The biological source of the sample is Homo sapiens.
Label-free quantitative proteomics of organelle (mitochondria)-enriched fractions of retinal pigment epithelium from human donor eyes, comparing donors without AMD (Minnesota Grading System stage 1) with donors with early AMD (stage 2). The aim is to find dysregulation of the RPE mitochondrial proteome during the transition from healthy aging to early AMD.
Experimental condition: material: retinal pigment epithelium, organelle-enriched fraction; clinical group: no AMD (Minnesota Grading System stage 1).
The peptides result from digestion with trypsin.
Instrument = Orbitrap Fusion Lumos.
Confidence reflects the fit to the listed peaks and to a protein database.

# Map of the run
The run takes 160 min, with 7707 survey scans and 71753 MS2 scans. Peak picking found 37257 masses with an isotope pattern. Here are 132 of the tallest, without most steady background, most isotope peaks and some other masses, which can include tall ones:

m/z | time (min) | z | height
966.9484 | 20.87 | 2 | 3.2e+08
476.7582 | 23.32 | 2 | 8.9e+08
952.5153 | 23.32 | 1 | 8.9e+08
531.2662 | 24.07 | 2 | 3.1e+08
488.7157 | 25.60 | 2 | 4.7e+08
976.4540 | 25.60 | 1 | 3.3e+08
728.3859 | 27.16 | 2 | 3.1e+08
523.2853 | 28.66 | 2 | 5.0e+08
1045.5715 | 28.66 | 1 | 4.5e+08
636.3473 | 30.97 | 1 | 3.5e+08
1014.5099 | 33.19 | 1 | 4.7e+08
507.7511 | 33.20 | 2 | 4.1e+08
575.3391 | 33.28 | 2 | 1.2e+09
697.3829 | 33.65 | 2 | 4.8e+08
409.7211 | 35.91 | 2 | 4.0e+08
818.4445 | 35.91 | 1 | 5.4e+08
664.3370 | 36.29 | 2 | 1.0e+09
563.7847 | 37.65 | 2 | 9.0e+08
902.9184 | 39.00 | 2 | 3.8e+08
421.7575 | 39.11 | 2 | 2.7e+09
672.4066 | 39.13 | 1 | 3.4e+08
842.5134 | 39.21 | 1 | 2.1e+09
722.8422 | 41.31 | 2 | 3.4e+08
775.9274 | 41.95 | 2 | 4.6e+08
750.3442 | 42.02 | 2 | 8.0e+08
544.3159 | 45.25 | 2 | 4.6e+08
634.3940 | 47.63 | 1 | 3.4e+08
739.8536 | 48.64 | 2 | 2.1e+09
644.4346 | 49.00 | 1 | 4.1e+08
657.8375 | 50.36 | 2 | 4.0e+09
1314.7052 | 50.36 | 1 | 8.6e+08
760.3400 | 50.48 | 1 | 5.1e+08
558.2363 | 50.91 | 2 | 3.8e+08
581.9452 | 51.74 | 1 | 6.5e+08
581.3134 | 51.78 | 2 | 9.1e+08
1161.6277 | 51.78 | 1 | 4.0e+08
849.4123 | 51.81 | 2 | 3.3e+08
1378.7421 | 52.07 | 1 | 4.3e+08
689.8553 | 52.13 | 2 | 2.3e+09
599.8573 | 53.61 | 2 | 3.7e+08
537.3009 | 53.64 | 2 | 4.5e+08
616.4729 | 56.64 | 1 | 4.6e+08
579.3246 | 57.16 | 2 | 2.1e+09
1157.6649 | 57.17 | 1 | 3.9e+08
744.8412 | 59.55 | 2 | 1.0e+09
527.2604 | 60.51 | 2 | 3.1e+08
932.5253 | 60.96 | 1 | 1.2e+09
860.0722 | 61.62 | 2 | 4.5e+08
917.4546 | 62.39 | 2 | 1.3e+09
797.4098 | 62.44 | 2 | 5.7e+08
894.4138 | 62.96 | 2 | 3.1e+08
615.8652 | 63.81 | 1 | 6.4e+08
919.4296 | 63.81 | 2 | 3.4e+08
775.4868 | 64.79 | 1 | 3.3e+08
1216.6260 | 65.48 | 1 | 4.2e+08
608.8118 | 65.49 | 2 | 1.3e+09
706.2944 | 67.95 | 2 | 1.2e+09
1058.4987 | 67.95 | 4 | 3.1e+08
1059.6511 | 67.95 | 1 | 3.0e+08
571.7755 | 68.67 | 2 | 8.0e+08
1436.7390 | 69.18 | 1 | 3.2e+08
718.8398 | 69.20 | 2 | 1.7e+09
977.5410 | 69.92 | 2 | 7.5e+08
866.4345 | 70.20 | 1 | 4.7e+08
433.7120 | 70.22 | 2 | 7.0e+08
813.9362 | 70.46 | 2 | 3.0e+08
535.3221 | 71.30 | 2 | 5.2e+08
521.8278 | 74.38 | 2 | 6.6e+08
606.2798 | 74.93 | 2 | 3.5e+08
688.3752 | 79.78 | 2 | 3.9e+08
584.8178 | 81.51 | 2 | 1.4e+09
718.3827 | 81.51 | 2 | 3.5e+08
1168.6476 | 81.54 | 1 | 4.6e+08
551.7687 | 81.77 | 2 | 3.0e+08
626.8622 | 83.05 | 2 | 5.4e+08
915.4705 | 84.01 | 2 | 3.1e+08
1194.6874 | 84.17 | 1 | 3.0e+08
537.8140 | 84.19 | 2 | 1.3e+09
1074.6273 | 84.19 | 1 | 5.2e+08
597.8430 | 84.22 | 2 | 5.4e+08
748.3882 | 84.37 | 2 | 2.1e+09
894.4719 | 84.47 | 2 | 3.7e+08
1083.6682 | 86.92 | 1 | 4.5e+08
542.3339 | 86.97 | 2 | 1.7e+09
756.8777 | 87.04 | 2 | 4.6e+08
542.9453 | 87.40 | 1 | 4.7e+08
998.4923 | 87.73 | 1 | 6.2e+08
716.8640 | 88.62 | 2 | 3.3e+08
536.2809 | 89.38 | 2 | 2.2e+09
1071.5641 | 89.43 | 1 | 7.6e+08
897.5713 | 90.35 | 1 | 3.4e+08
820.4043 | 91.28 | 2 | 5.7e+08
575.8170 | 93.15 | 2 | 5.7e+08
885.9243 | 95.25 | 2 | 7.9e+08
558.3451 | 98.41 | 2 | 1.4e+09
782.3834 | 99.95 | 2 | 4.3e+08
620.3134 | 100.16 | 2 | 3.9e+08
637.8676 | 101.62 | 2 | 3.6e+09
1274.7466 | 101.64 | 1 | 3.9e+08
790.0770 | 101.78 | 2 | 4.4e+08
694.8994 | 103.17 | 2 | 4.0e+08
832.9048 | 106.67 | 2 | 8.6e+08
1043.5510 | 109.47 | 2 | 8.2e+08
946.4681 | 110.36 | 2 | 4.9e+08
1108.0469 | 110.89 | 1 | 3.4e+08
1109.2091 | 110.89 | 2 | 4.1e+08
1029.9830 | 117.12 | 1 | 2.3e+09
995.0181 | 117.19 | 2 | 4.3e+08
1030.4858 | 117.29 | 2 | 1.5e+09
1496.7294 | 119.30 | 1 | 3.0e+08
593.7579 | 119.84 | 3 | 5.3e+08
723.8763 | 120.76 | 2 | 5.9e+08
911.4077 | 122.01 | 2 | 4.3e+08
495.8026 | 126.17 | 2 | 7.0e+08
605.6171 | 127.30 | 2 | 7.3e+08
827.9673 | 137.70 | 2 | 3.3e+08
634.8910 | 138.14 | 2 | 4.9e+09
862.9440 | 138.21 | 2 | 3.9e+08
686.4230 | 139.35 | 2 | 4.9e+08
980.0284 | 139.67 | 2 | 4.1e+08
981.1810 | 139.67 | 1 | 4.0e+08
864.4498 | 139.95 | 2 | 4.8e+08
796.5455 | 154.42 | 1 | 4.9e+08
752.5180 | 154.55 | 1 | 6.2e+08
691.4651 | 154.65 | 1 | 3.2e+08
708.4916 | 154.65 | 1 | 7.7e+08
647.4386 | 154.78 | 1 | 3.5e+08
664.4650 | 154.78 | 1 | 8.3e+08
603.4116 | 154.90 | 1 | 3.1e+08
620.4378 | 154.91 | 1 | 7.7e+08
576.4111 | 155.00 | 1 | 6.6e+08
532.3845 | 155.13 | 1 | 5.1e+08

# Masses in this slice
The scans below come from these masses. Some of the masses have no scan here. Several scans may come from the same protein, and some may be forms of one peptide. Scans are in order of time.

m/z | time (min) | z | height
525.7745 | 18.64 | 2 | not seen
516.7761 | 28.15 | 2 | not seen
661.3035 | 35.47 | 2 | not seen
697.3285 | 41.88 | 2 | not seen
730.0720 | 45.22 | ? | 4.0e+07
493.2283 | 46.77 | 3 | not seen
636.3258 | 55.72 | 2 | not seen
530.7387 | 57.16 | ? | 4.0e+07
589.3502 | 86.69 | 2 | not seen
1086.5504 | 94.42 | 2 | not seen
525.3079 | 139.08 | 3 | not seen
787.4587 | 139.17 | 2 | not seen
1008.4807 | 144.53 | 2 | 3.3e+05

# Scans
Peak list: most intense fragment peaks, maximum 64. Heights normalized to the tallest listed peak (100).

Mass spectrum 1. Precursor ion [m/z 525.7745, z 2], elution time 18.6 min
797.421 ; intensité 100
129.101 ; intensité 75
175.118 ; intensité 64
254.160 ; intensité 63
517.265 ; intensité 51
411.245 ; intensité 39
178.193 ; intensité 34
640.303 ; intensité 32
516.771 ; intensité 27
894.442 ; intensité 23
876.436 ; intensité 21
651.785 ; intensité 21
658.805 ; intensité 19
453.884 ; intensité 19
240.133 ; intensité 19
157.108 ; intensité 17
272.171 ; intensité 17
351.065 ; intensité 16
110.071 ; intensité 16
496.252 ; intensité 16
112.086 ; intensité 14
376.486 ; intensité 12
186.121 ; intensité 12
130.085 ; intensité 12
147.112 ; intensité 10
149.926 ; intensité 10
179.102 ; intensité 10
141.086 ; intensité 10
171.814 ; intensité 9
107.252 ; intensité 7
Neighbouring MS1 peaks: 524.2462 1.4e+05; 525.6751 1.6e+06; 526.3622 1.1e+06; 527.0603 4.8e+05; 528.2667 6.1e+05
Matches:
1. RPAAEDVHR [probable]
Protein: Serine/threonine-protein kinase LMTK2 (LMTK2, Q8IWU2)
Identified fragments:
| m/z | ion |
|---|---|
| 110.071 | Imm-H |
| 112.086 | Imm-R-NH3 |
| 157.108 | y1-H2O |
| 175.118 | y1 |
| 240.133 | int(PAA) |
| 254.160 | b2 |
| 411.245 | y3 |
| 516.771 | prec-H2O^2 |
| 517.265 | prec-NH3^2 |
| 640.303 | b6 |
| 876.436 | b8 |
| 894.442 | y8 |

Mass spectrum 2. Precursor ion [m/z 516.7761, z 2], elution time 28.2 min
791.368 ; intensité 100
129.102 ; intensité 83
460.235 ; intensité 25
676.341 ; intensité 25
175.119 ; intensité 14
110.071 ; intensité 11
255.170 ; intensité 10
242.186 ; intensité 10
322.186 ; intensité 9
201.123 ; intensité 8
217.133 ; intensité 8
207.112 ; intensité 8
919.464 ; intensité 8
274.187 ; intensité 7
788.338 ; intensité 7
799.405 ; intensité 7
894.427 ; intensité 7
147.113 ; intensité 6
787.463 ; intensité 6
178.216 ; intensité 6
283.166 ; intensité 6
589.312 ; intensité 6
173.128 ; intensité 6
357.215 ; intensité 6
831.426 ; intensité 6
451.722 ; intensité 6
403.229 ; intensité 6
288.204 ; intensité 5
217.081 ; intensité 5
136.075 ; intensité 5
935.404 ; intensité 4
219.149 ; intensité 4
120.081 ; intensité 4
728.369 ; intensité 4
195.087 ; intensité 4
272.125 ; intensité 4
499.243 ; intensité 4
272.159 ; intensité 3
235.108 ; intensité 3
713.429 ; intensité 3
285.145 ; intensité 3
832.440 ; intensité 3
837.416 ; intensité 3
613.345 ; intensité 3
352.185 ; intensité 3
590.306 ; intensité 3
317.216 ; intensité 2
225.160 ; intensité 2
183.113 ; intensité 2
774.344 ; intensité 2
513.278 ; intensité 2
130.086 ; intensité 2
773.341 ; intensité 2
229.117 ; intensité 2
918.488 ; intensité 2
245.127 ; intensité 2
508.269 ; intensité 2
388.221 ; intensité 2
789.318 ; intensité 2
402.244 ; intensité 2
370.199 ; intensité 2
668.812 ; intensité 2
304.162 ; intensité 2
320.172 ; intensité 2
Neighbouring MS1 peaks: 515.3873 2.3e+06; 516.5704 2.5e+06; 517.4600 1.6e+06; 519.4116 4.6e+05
Matches:
1. LKDSWVER [secure]
Protein: Lanosterol 14-alpha demethylase (CYP51A1, Q16850)
Identified fragments:
| m/z | ion |
|---|---|
| 175.119 | y1 |
| 201.123 | int(VE-CO) |
| 225.160 | b2-NH3 |
| 229.117 | int(VE) |
| 242.186 | b2 |
| 304.162 | y2 |
| 357.215 | b3 |
| 403.229 | y3 |
| 451.722 | y7-NH3^2 |
| 460.235 | y7^2 |
| 508.269 | prec-NH3^2 |
| 589.312 | y4 |
| 676.341 | y5 |
| 774.344 | y6-NH3 |
| 791.368 | y6 |
| 919.464 | y7 |

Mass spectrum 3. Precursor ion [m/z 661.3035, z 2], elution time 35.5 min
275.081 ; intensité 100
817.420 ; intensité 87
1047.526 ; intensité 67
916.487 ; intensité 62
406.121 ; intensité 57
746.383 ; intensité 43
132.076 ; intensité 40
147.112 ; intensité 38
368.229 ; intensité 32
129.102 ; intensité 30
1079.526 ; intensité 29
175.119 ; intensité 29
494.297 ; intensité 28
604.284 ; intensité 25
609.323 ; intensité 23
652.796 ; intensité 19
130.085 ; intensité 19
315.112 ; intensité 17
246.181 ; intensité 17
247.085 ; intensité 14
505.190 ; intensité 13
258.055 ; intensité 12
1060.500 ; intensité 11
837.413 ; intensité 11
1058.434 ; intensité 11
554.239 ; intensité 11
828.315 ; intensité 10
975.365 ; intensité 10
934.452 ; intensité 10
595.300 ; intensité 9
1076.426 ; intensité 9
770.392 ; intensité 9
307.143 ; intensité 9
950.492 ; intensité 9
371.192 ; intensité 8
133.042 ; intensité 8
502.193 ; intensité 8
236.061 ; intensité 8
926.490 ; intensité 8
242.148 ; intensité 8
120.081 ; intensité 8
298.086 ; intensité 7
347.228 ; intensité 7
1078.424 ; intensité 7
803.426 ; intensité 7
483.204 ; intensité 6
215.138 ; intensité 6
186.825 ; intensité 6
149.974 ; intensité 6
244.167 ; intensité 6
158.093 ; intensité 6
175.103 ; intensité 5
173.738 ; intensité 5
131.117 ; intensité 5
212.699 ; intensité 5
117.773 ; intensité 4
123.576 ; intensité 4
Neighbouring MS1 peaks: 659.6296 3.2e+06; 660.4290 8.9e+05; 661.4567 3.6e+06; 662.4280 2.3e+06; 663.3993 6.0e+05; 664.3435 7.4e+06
Matches:
1. NC[Carbamidomethyl]MVAHDFTVK [secure]
Protein: Insulin receptor (INSR, P06213)
Identified fragments:
| m/z | ion |
|---|---|
| 120.081 | Imm-F |
| 129.102 | y1-H2O |
| 130.085 | y1-NH3 |
| 133.042 | Imm-C(cam) |
| 147.112 | y1 |
| 246.181 | y2 |
| 247.085 | a2 |
| 258.055 | b2-NH3 |
| 275.081 | b2 |
| 347.228 | y3 |
| 406.121 | b3 |
| 494.297 | y4 |
| 505.190 | b4 |
| 604.284 | y10^2 |
| 609.323 | y5 |
| 652.796 | prec-NH3^2 |
| 746.383 | y6 |
| 817.420 | y7 |
| 828.315 | b7 |
| 916.487 | y8 |
| 1047.526 | y9 |
| 1076.426 | b9 |

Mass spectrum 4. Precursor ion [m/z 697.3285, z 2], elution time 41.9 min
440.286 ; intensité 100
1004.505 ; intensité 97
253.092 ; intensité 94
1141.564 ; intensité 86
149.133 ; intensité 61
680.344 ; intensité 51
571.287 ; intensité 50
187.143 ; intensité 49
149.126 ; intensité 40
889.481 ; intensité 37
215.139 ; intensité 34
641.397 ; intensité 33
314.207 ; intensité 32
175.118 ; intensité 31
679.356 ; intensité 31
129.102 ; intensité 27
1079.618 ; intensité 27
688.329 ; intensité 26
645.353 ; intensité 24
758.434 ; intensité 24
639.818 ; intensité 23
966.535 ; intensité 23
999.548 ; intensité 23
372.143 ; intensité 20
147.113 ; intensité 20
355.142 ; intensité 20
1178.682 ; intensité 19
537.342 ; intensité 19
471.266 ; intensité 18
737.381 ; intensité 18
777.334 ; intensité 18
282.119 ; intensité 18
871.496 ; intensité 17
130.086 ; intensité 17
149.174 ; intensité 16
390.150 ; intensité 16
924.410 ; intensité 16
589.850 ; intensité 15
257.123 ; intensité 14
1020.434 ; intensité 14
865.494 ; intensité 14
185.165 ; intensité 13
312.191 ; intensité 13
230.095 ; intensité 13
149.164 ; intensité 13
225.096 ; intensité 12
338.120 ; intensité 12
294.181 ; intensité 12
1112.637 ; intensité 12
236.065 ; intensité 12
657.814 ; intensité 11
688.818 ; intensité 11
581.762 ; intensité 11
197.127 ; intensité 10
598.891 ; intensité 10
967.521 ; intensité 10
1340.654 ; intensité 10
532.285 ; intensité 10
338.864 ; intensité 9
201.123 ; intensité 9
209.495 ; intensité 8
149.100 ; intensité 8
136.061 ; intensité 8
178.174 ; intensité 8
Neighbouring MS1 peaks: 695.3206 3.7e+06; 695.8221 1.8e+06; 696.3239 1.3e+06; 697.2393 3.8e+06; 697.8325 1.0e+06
Matches:
1. DHHDMLLEVER [secure]
Protein: Unconventional myosin-VIIa (MYO7A, Q13402)
Identified fragments:
| m/z | ion |
|---|---|
| 175.118 | y1 |
| 225.096 | a2 |
| 253.092 | b2 |
| 372.143 | b3-H2O |
| 390.150 | b3 |
| 571.287 | y9^2 |
| 639.818 | y10^2 |
| 645.353 | y5 |
| 688.329 | prec-H2O^2 |
| 688.818 | prec-NH3^2 |
| 758.434 | y6 |
| 889.481 | y7 |
| 1004.505 | y8 |
| 1141.564 | y9 |
Further peaks fit a co-eluting peptide: TIVITSHPGQIVK (2+), giving y1 147.113, b2 215.139, b3 314.207, y6 641.397, y9 966.535, y10 1079.618, y11 1178.682

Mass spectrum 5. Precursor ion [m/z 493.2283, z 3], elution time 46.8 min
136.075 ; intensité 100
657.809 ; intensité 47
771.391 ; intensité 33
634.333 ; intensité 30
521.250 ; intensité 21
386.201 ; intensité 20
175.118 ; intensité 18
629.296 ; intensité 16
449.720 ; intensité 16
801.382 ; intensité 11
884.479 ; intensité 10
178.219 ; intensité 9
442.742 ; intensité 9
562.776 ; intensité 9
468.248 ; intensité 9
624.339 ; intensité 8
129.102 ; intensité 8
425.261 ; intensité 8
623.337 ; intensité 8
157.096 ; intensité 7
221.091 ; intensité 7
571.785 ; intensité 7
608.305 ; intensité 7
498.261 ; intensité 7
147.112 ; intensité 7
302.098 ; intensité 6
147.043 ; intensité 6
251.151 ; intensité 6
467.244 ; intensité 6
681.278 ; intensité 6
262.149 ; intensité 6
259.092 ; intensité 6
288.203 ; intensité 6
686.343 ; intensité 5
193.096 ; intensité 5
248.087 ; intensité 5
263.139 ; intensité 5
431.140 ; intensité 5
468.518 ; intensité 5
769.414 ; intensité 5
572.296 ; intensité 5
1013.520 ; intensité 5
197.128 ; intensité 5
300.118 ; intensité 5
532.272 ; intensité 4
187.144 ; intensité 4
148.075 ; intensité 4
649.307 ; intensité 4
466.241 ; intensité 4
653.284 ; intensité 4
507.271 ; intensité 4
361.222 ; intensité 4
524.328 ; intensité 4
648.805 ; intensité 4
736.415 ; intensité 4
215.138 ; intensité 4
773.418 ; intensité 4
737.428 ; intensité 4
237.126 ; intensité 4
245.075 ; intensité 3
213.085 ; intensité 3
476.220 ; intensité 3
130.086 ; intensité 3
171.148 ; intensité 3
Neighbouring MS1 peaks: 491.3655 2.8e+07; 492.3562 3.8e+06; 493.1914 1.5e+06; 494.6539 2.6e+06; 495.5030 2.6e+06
Matches:
1. YGDEELHLC[Carbamidomethyl]VSR [secure]
Protein: Insulin receptor (INSR, P06213)
Identified fragments:
| m/z | ion |
|---|---|
| 136.075 | Imm-Y |
| 175.118 | y1 |
| 193.096 | a2 |
| 221.091 | b2 |
| 245.075 | int(DE) |
| 251.151 | int(LH) |
| 259.092 | int(EE) |
| 262.149 | y2 |
| 302.098 | int(GDE) |
| 361.222 | y3 |
| 386.201 | y6^2 |
| 431.140 | int(GDEE) |
| 442.742 | y7^2 |
| 498.261 | y8-H2O^2 |
| 507.271 | y8^2 |
| 521.250 | y4 |
| 562.776 | y9-H2O^2 |
| 571.785 | y9^2 |
| 629.296 | y10^2 |
| 634.333 | y5 |
| 648.805 | y11-H2O^2 |
| 649.307 | y11-H2O^2 13C |
| 657.809 | y11^2 |
| 771.391 | y6 |
| 884.479 | y7 |
| 1013.520 | y8 |

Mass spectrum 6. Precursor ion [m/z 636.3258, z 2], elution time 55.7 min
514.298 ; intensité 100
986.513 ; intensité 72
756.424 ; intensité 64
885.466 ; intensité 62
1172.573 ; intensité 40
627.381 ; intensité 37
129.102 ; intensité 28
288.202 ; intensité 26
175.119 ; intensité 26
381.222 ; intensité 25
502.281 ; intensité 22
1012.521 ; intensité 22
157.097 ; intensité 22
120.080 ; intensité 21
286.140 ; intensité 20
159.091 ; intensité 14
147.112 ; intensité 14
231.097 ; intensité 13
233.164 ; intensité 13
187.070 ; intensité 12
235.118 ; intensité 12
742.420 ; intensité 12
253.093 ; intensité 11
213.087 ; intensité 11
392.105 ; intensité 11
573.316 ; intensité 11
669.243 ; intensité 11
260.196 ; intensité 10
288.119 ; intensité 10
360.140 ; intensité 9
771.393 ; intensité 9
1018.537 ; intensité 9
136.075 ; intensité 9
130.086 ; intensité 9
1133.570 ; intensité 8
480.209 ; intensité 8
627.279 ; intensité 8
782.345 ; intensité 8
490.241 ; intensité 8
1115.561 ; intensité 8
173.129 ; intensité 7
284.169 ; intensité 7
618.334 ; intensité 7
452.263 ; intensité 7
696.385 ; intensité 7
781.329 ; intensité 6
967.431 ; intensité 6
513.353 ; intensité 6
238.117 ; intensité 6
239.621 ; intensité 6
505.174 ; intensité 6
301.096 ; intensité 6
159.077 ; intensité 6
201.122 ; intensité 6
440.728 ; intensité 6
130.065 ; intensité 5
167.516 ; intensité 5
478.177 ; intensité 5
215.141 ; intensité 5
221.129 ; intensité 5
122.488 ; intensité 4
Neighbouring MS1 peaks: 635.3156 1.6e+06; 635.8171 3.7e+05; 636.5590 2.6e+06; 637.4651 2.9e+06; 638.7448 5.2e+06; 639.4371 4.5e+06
Matches:
1. VGETEELPEIR [secure]
Protein: Bridge-like lipid transfer protein family member 1 (BLTP1, Q2LD37)
Identified fragments:
| m/z | ion |
|---|---|
| 129.102 | a2 |
| 157.097 | b2 |
| 159.077 | int(GE-CO) |
| 175.119 | y1 |
| 187.070 | int(GE) |
| 213.087 | int(ET-H2O) |
| 231.097 | int(ET) |
| 286.140 | b3 |
| 288.119 | int(GET) |
| 288.202 | y2 |
| 360.140 | int(ETE) |
| 514.298 | y4 |
| 627.381 | y5 |
| 756.424 | y6 |
| 885.466 | y7 |
| 986.513 | y8 |
| 1115.561 | y9 |
| 1172.573 | y10 |

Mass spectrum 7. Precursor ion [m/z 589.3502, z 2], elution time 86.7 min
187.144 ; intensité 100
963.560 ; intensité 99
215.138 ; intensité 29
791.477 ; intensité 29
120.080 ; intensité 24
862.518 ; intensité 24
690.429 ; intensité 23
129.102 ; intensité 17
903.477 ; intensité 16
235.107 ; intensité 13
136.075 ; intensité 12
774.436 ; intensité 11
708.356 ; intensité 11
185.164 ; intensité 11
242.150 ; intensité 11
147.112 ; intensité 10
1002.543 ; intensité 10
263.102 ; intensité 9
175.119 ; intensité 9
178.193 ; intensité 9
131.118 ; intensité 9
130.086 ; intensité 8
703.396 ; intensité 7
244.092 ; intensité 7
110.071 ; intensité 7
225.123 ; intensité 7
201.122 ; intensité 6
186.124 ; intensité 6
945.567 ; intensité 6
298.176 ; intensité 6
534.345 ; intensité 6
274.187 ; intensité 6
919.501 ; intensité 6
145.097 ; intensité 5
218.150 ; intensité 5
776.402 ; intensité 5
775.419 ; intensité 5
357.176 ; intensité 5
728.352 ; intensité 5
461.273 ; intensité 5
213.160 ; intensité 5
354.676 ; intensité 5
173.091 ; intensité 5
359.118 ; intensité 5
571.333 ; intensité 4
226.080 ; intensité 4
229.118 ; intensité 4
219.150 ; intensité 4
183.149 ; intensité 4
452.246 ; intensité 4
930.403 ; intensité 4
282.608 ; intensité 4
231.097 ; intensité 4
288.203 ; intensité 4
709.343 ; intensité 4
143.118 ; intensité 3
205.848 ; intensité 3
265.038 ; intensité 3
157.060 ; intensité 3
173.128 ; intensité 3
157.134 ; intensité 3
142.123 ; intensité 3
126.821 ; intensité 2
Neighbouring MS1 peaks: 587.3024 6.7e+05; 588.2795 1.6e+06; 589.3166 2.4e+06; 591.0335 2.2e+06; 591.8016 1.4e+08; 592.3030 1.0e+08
Matches:
1. TITATGVLFVR [secure]
Protein: Tyrosine-protein kinase transmembrane receptor ROR2 (ROR2, Q01974)
Identified fragments:
| m/z | ion |
|---|---|
| 120.080 | Imm-F |
| 145.097 | int(TA-CO) |
| 173.091 | int(TA) |
| 175.119 | y1 |
| 185.164 | int(VL-CO) |
| 187.144 | a2 |
| 213.160 | int(VL) |
| 215.138 | b2 |
| 274.187 | y2 |
| 298.176 | b3-H2O |
| 534.345 | y4 |
| 690.429 | y6 |
| 791.477 | y7 |
| 862.518 | y8 |
| 963.560 | y9 |
Further peaks fit a co-eluting peptide: LQDFASTVEALEEGKK (3+), giving y1 147.112, b2 242.150, b3 357.176, y4 461.273, y6 703.396, y7 774.436, y8 903.477, y9 1002.543

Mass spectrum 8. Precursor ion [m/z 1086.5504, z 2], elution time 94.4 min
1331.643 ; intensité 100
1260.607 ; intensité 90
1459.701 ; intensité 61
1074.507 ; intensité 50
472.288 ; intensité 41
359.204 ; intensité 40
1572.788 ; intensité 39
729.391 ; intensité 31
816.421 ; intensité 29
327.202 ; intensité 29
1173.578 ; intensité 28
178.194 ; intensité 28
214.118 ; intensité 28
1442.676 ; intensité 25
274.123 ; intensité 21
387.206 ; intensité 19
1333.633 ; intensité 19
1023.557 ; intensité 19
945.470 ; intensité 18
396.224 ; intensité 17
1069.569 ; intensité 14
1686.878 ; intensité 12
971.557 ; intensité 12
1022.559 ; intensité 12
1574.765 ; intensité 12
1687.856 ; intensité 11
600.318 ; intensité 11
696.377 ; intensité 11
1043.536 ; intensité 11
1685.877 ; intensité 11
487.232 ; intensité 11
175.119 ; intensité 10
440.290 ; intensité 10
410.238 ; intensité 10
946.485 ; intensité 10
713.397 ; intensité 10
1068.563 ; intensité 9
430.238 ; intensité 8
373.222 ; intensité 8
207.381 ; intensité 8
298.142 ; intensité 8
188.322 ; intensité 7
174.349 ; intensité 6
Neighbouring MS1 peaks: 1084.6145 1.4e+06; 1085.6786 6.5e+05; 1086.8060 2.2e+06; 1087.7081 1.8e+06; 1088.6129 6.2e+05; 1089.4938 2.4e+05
Matches:
1. VNLC[Carbamidomethyl]LLQASVEESPTTAPSR [secure]
Protein: Bridge-like lipid transfer protein family member 1 (BLTP1, Q2LD37)
Identified fragments:
| m/z | ion |
|---|---|
| 175.119 | y1 |
| 214.118 | b2 |
| 274.123 | int(LC[Carbamidomethyl]) |
| 327.202 | b3 |
| 359.204 | y3 |
| 387.206 | int(LC[Carbamidomethyl]L) |
| 430.238 | y4 |
| 487.232 | b4 |
| 600.318 | b5 |
| 696.377 | b6-NH3 |
| 713.397 | b6 |
| 729.391 | y7 |
| 816.421 | y8 |
| 945.470 | y9 |
| 1074.507 | y10 |
| 1173.578 | y11 |
| 1260.607 | y12 |
| 1331.643 | y13 |
| 1442.676 | y14-NH3 |
| 1459.701 | y14 |
| 1572.788 | y15 |
| 1685.877 | y16 |
| 1686.878 | y16 13C |

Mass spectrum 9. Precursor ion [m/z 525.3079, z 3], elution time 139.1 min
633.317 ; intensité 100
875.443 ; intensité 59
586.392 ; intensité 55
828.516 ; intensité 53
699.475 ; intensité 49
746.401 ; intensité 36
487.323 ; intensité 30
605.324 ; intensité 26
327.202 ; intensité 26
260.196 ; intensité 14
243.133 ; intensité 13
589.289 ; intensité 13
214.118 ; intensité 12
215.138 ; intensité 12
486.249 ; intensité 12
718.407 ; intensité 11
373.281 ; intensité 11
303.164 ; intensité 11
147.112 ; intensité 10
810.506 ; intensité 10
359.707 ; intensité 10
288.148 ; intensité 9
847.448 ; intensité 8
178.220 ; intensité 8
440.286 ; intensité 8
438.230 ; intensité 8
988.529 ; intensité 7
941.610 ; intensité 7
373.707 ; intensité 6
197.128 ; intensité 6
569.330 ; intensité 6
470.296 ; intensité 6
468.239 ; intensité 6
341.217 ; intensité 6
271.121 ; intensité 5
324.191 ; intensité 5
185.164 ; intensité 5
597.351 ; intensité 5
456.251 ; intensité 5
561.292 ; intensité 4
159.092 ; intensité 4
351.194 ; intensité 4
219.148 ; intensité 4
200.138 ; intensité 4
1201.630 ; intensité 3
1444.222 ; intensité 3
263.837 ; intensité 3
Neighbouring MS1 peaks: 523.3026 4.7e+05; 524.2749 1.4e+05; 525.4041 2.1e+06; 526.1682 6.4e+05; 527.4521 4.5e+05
Matches:
1. MRPTFLEIVNLLK [secure]
Protein: Insulin receptor (INSR, P06213)
Identified fragments:
| m/z | ion |
|---|---|
| 147.112 | y1 |
| 214.118 | int(VN) |
| 215.138 | int(LE-CO) |
| 243.133 | int(LE) |
| 260.196 | y2 |
| 271.121 | b2-NH3 |
| 288.148 | b2 |
| 327.202 | int(IVN) |
| 341.217 | int(NLL) |
| 373.281 | y3 |
| 373.707 | b6^2 |
| 438.230 | b7^2 |
| 440.286 | int(IVNL) |
| 468.239 | b4-H2O |
| 470.296 | y4-NH3 |
| 486.249 | b4 |
| 487.323 | y4 |
| 586.392 | y5 |
| 605.324 | a5 |
| 633.317 | b5 |
| 699.475 | y6 |
| 718.407 | a6 |
| 746.401 | b6 |
| 810.506 | y7-H2O |
| 828.516 | y7 |
| 847.448 | a7 |
| 875.443 | b7 |
| 941.610 | y8 |
| 988.529 | b8 |
| 1201.630 | b10 |

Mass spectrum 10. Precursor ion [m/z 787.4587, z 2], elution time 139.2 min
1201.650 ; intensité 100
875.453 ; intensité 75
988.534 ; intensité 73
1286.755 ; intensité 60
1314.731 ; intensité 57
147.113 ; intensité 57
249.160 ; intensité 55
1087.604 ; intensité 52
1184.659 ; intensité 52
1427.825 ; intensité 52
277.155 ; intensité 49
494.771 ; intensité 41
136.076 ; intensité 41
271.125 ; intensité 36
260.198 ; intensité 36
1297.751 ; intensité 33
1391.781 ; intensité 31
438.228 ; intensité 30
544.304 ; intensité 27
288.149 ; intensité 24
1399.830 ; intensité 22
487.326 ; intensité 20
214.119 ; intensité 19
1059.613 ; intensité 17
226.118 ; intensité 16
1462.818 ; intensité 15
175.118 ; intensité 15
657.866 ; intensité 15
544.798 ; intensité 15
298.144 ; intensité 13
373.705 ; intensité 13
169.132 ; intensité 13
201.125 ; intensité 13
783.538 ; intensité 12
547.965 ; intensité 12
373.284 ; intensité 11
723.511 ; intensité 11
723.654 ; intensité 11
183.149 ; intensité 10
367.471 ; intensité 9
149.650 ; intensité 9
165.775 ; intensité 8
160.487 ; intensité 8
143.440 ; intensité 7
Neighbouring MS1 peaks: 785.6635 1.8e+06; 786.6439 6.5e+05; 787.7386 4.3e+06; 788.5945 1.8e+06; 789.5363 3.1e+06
Same neutral mass as scan 9, in a different charge state and at about the same time. Recurring here: scan 9's b7, b7^2, b8, b10, y1, y2, y3 and y4.
Matches:
1. MRPTFLEIVNLLK [secure]
Protein: Insulin receptor (INSR, P06213)
Identified fragments:
| m/z | ion |
|---|---|
| 147.113 | y1 |
| 214.119 | int(VN) |
| 260.198 | y2 |
| 271.125 | b2-NH3 |
| 288.149 | b2 |
| 373.284 | y3 |
| 373.705 | b6^2 |
| 438.228 | b7^2 |
| 487.326 | y4 |
| 494.771 | b8^2 |
| 544.304 | b9^2 |
| 657.866 | b11^2 |
| 875.453 | b7 |
| 988.534 | b8 |
| 1059.613 | a9 |
| 1087.604 | b9 |
| 1201.650 | b10 |
| 1286.755 | y11 |
| 1314.731 | b11 |
| 1399.830 | a12 |
| 1427.825 | b12 |

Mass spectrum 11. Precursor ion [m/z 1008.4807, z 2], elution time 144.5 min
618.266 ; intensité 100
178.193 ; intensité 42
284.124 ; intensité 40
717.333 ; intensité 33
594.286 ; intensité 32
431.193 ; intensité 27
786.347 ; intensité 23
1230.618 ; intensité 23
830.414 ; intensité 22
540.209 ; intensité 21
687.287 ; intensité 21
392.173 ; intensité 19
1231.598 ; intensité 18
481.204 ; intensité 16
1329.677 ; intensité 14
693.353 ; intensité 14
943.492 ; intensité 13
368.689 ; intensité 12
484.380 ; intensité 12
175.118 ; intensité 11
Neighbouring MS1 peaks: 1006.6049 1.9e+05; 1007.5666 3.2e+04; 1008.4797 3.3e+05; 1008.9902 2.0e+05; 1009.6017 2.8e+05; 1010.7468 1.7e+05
Matches:
1. C[Pyro-carbamidomethyl]LPGEFVSEALLVPEGC[Carbamidomethyl]R [favoured]
Protein: Amyloid beta precursor like protein 1 (APLP1, P51693), if the peptide is right
Identified fragments:
| m/z | ion |
|---|---|
| 175.118 | y1 |
| 284.124 | int(PGE) |
| 392.173 | y3 |
| 431.193 | int(PGEF) |
| 540.209 | b5 |
| 618.266 | y5 |
| 687.287 | b6 |
| 717.333 | y6 |
| 786.347 | b7 |
| 830.414 | y7 |
| 943.492 | y8 |
| 1230.618 | y11 |
| 1329.677 | y12 |

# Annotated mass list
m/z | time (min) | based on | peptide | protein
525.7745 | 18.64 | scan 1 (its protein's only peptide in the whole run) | RPAAEDVHR | LMTK2 (rests on one peptide)
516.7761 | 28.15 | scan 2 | LKDSWVER | CYP51A1
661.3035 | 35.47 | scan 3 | NC[Carbamidomethyl]MVAHDFTVK | INSR
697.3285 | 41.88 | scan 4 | DHHDMLLEVER | MYO7A
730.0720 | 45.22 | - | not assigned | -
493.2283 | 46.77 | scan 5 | YGDEELHLC[Carbamidomethyl]VSR | INSR
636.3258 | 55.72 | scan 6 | VGETEELPEIR | BLTP1
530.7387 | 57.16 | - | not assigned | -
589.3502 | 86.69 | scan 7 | TITATGVLFVR | ROR2
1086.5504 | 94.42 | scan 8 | VNLC[Carbamidomethyl]LLQASVEESPTTAPSR | BLTP1
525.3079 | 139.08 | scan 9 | MRPTFLEIVNLLK | INSR
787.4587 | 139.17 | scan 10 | MRPTFLEIVNLLK | INSR
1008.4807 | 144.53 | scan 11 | C[Pyro-carbamidomethyl]LPGEFVSEALLVPEGC[Carbamidomethyl]R (uncertain) | APLP1, if the peptide is right

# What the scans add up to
- Scans 3, 5, 9 and 10: 3 peptides of Insulin receptor (INSR, P06213). These scans cover residues 891-902, 1164-1174 and 1279-1291 of its 1382 residues.
- Scans 6 and 8: 2 peptides of Bridge-like lipid transfer protein family member 1 (BLTP1, Q2LD37). These scans cover residues 1729-1748 and 3638-3648 of its 5005 residues.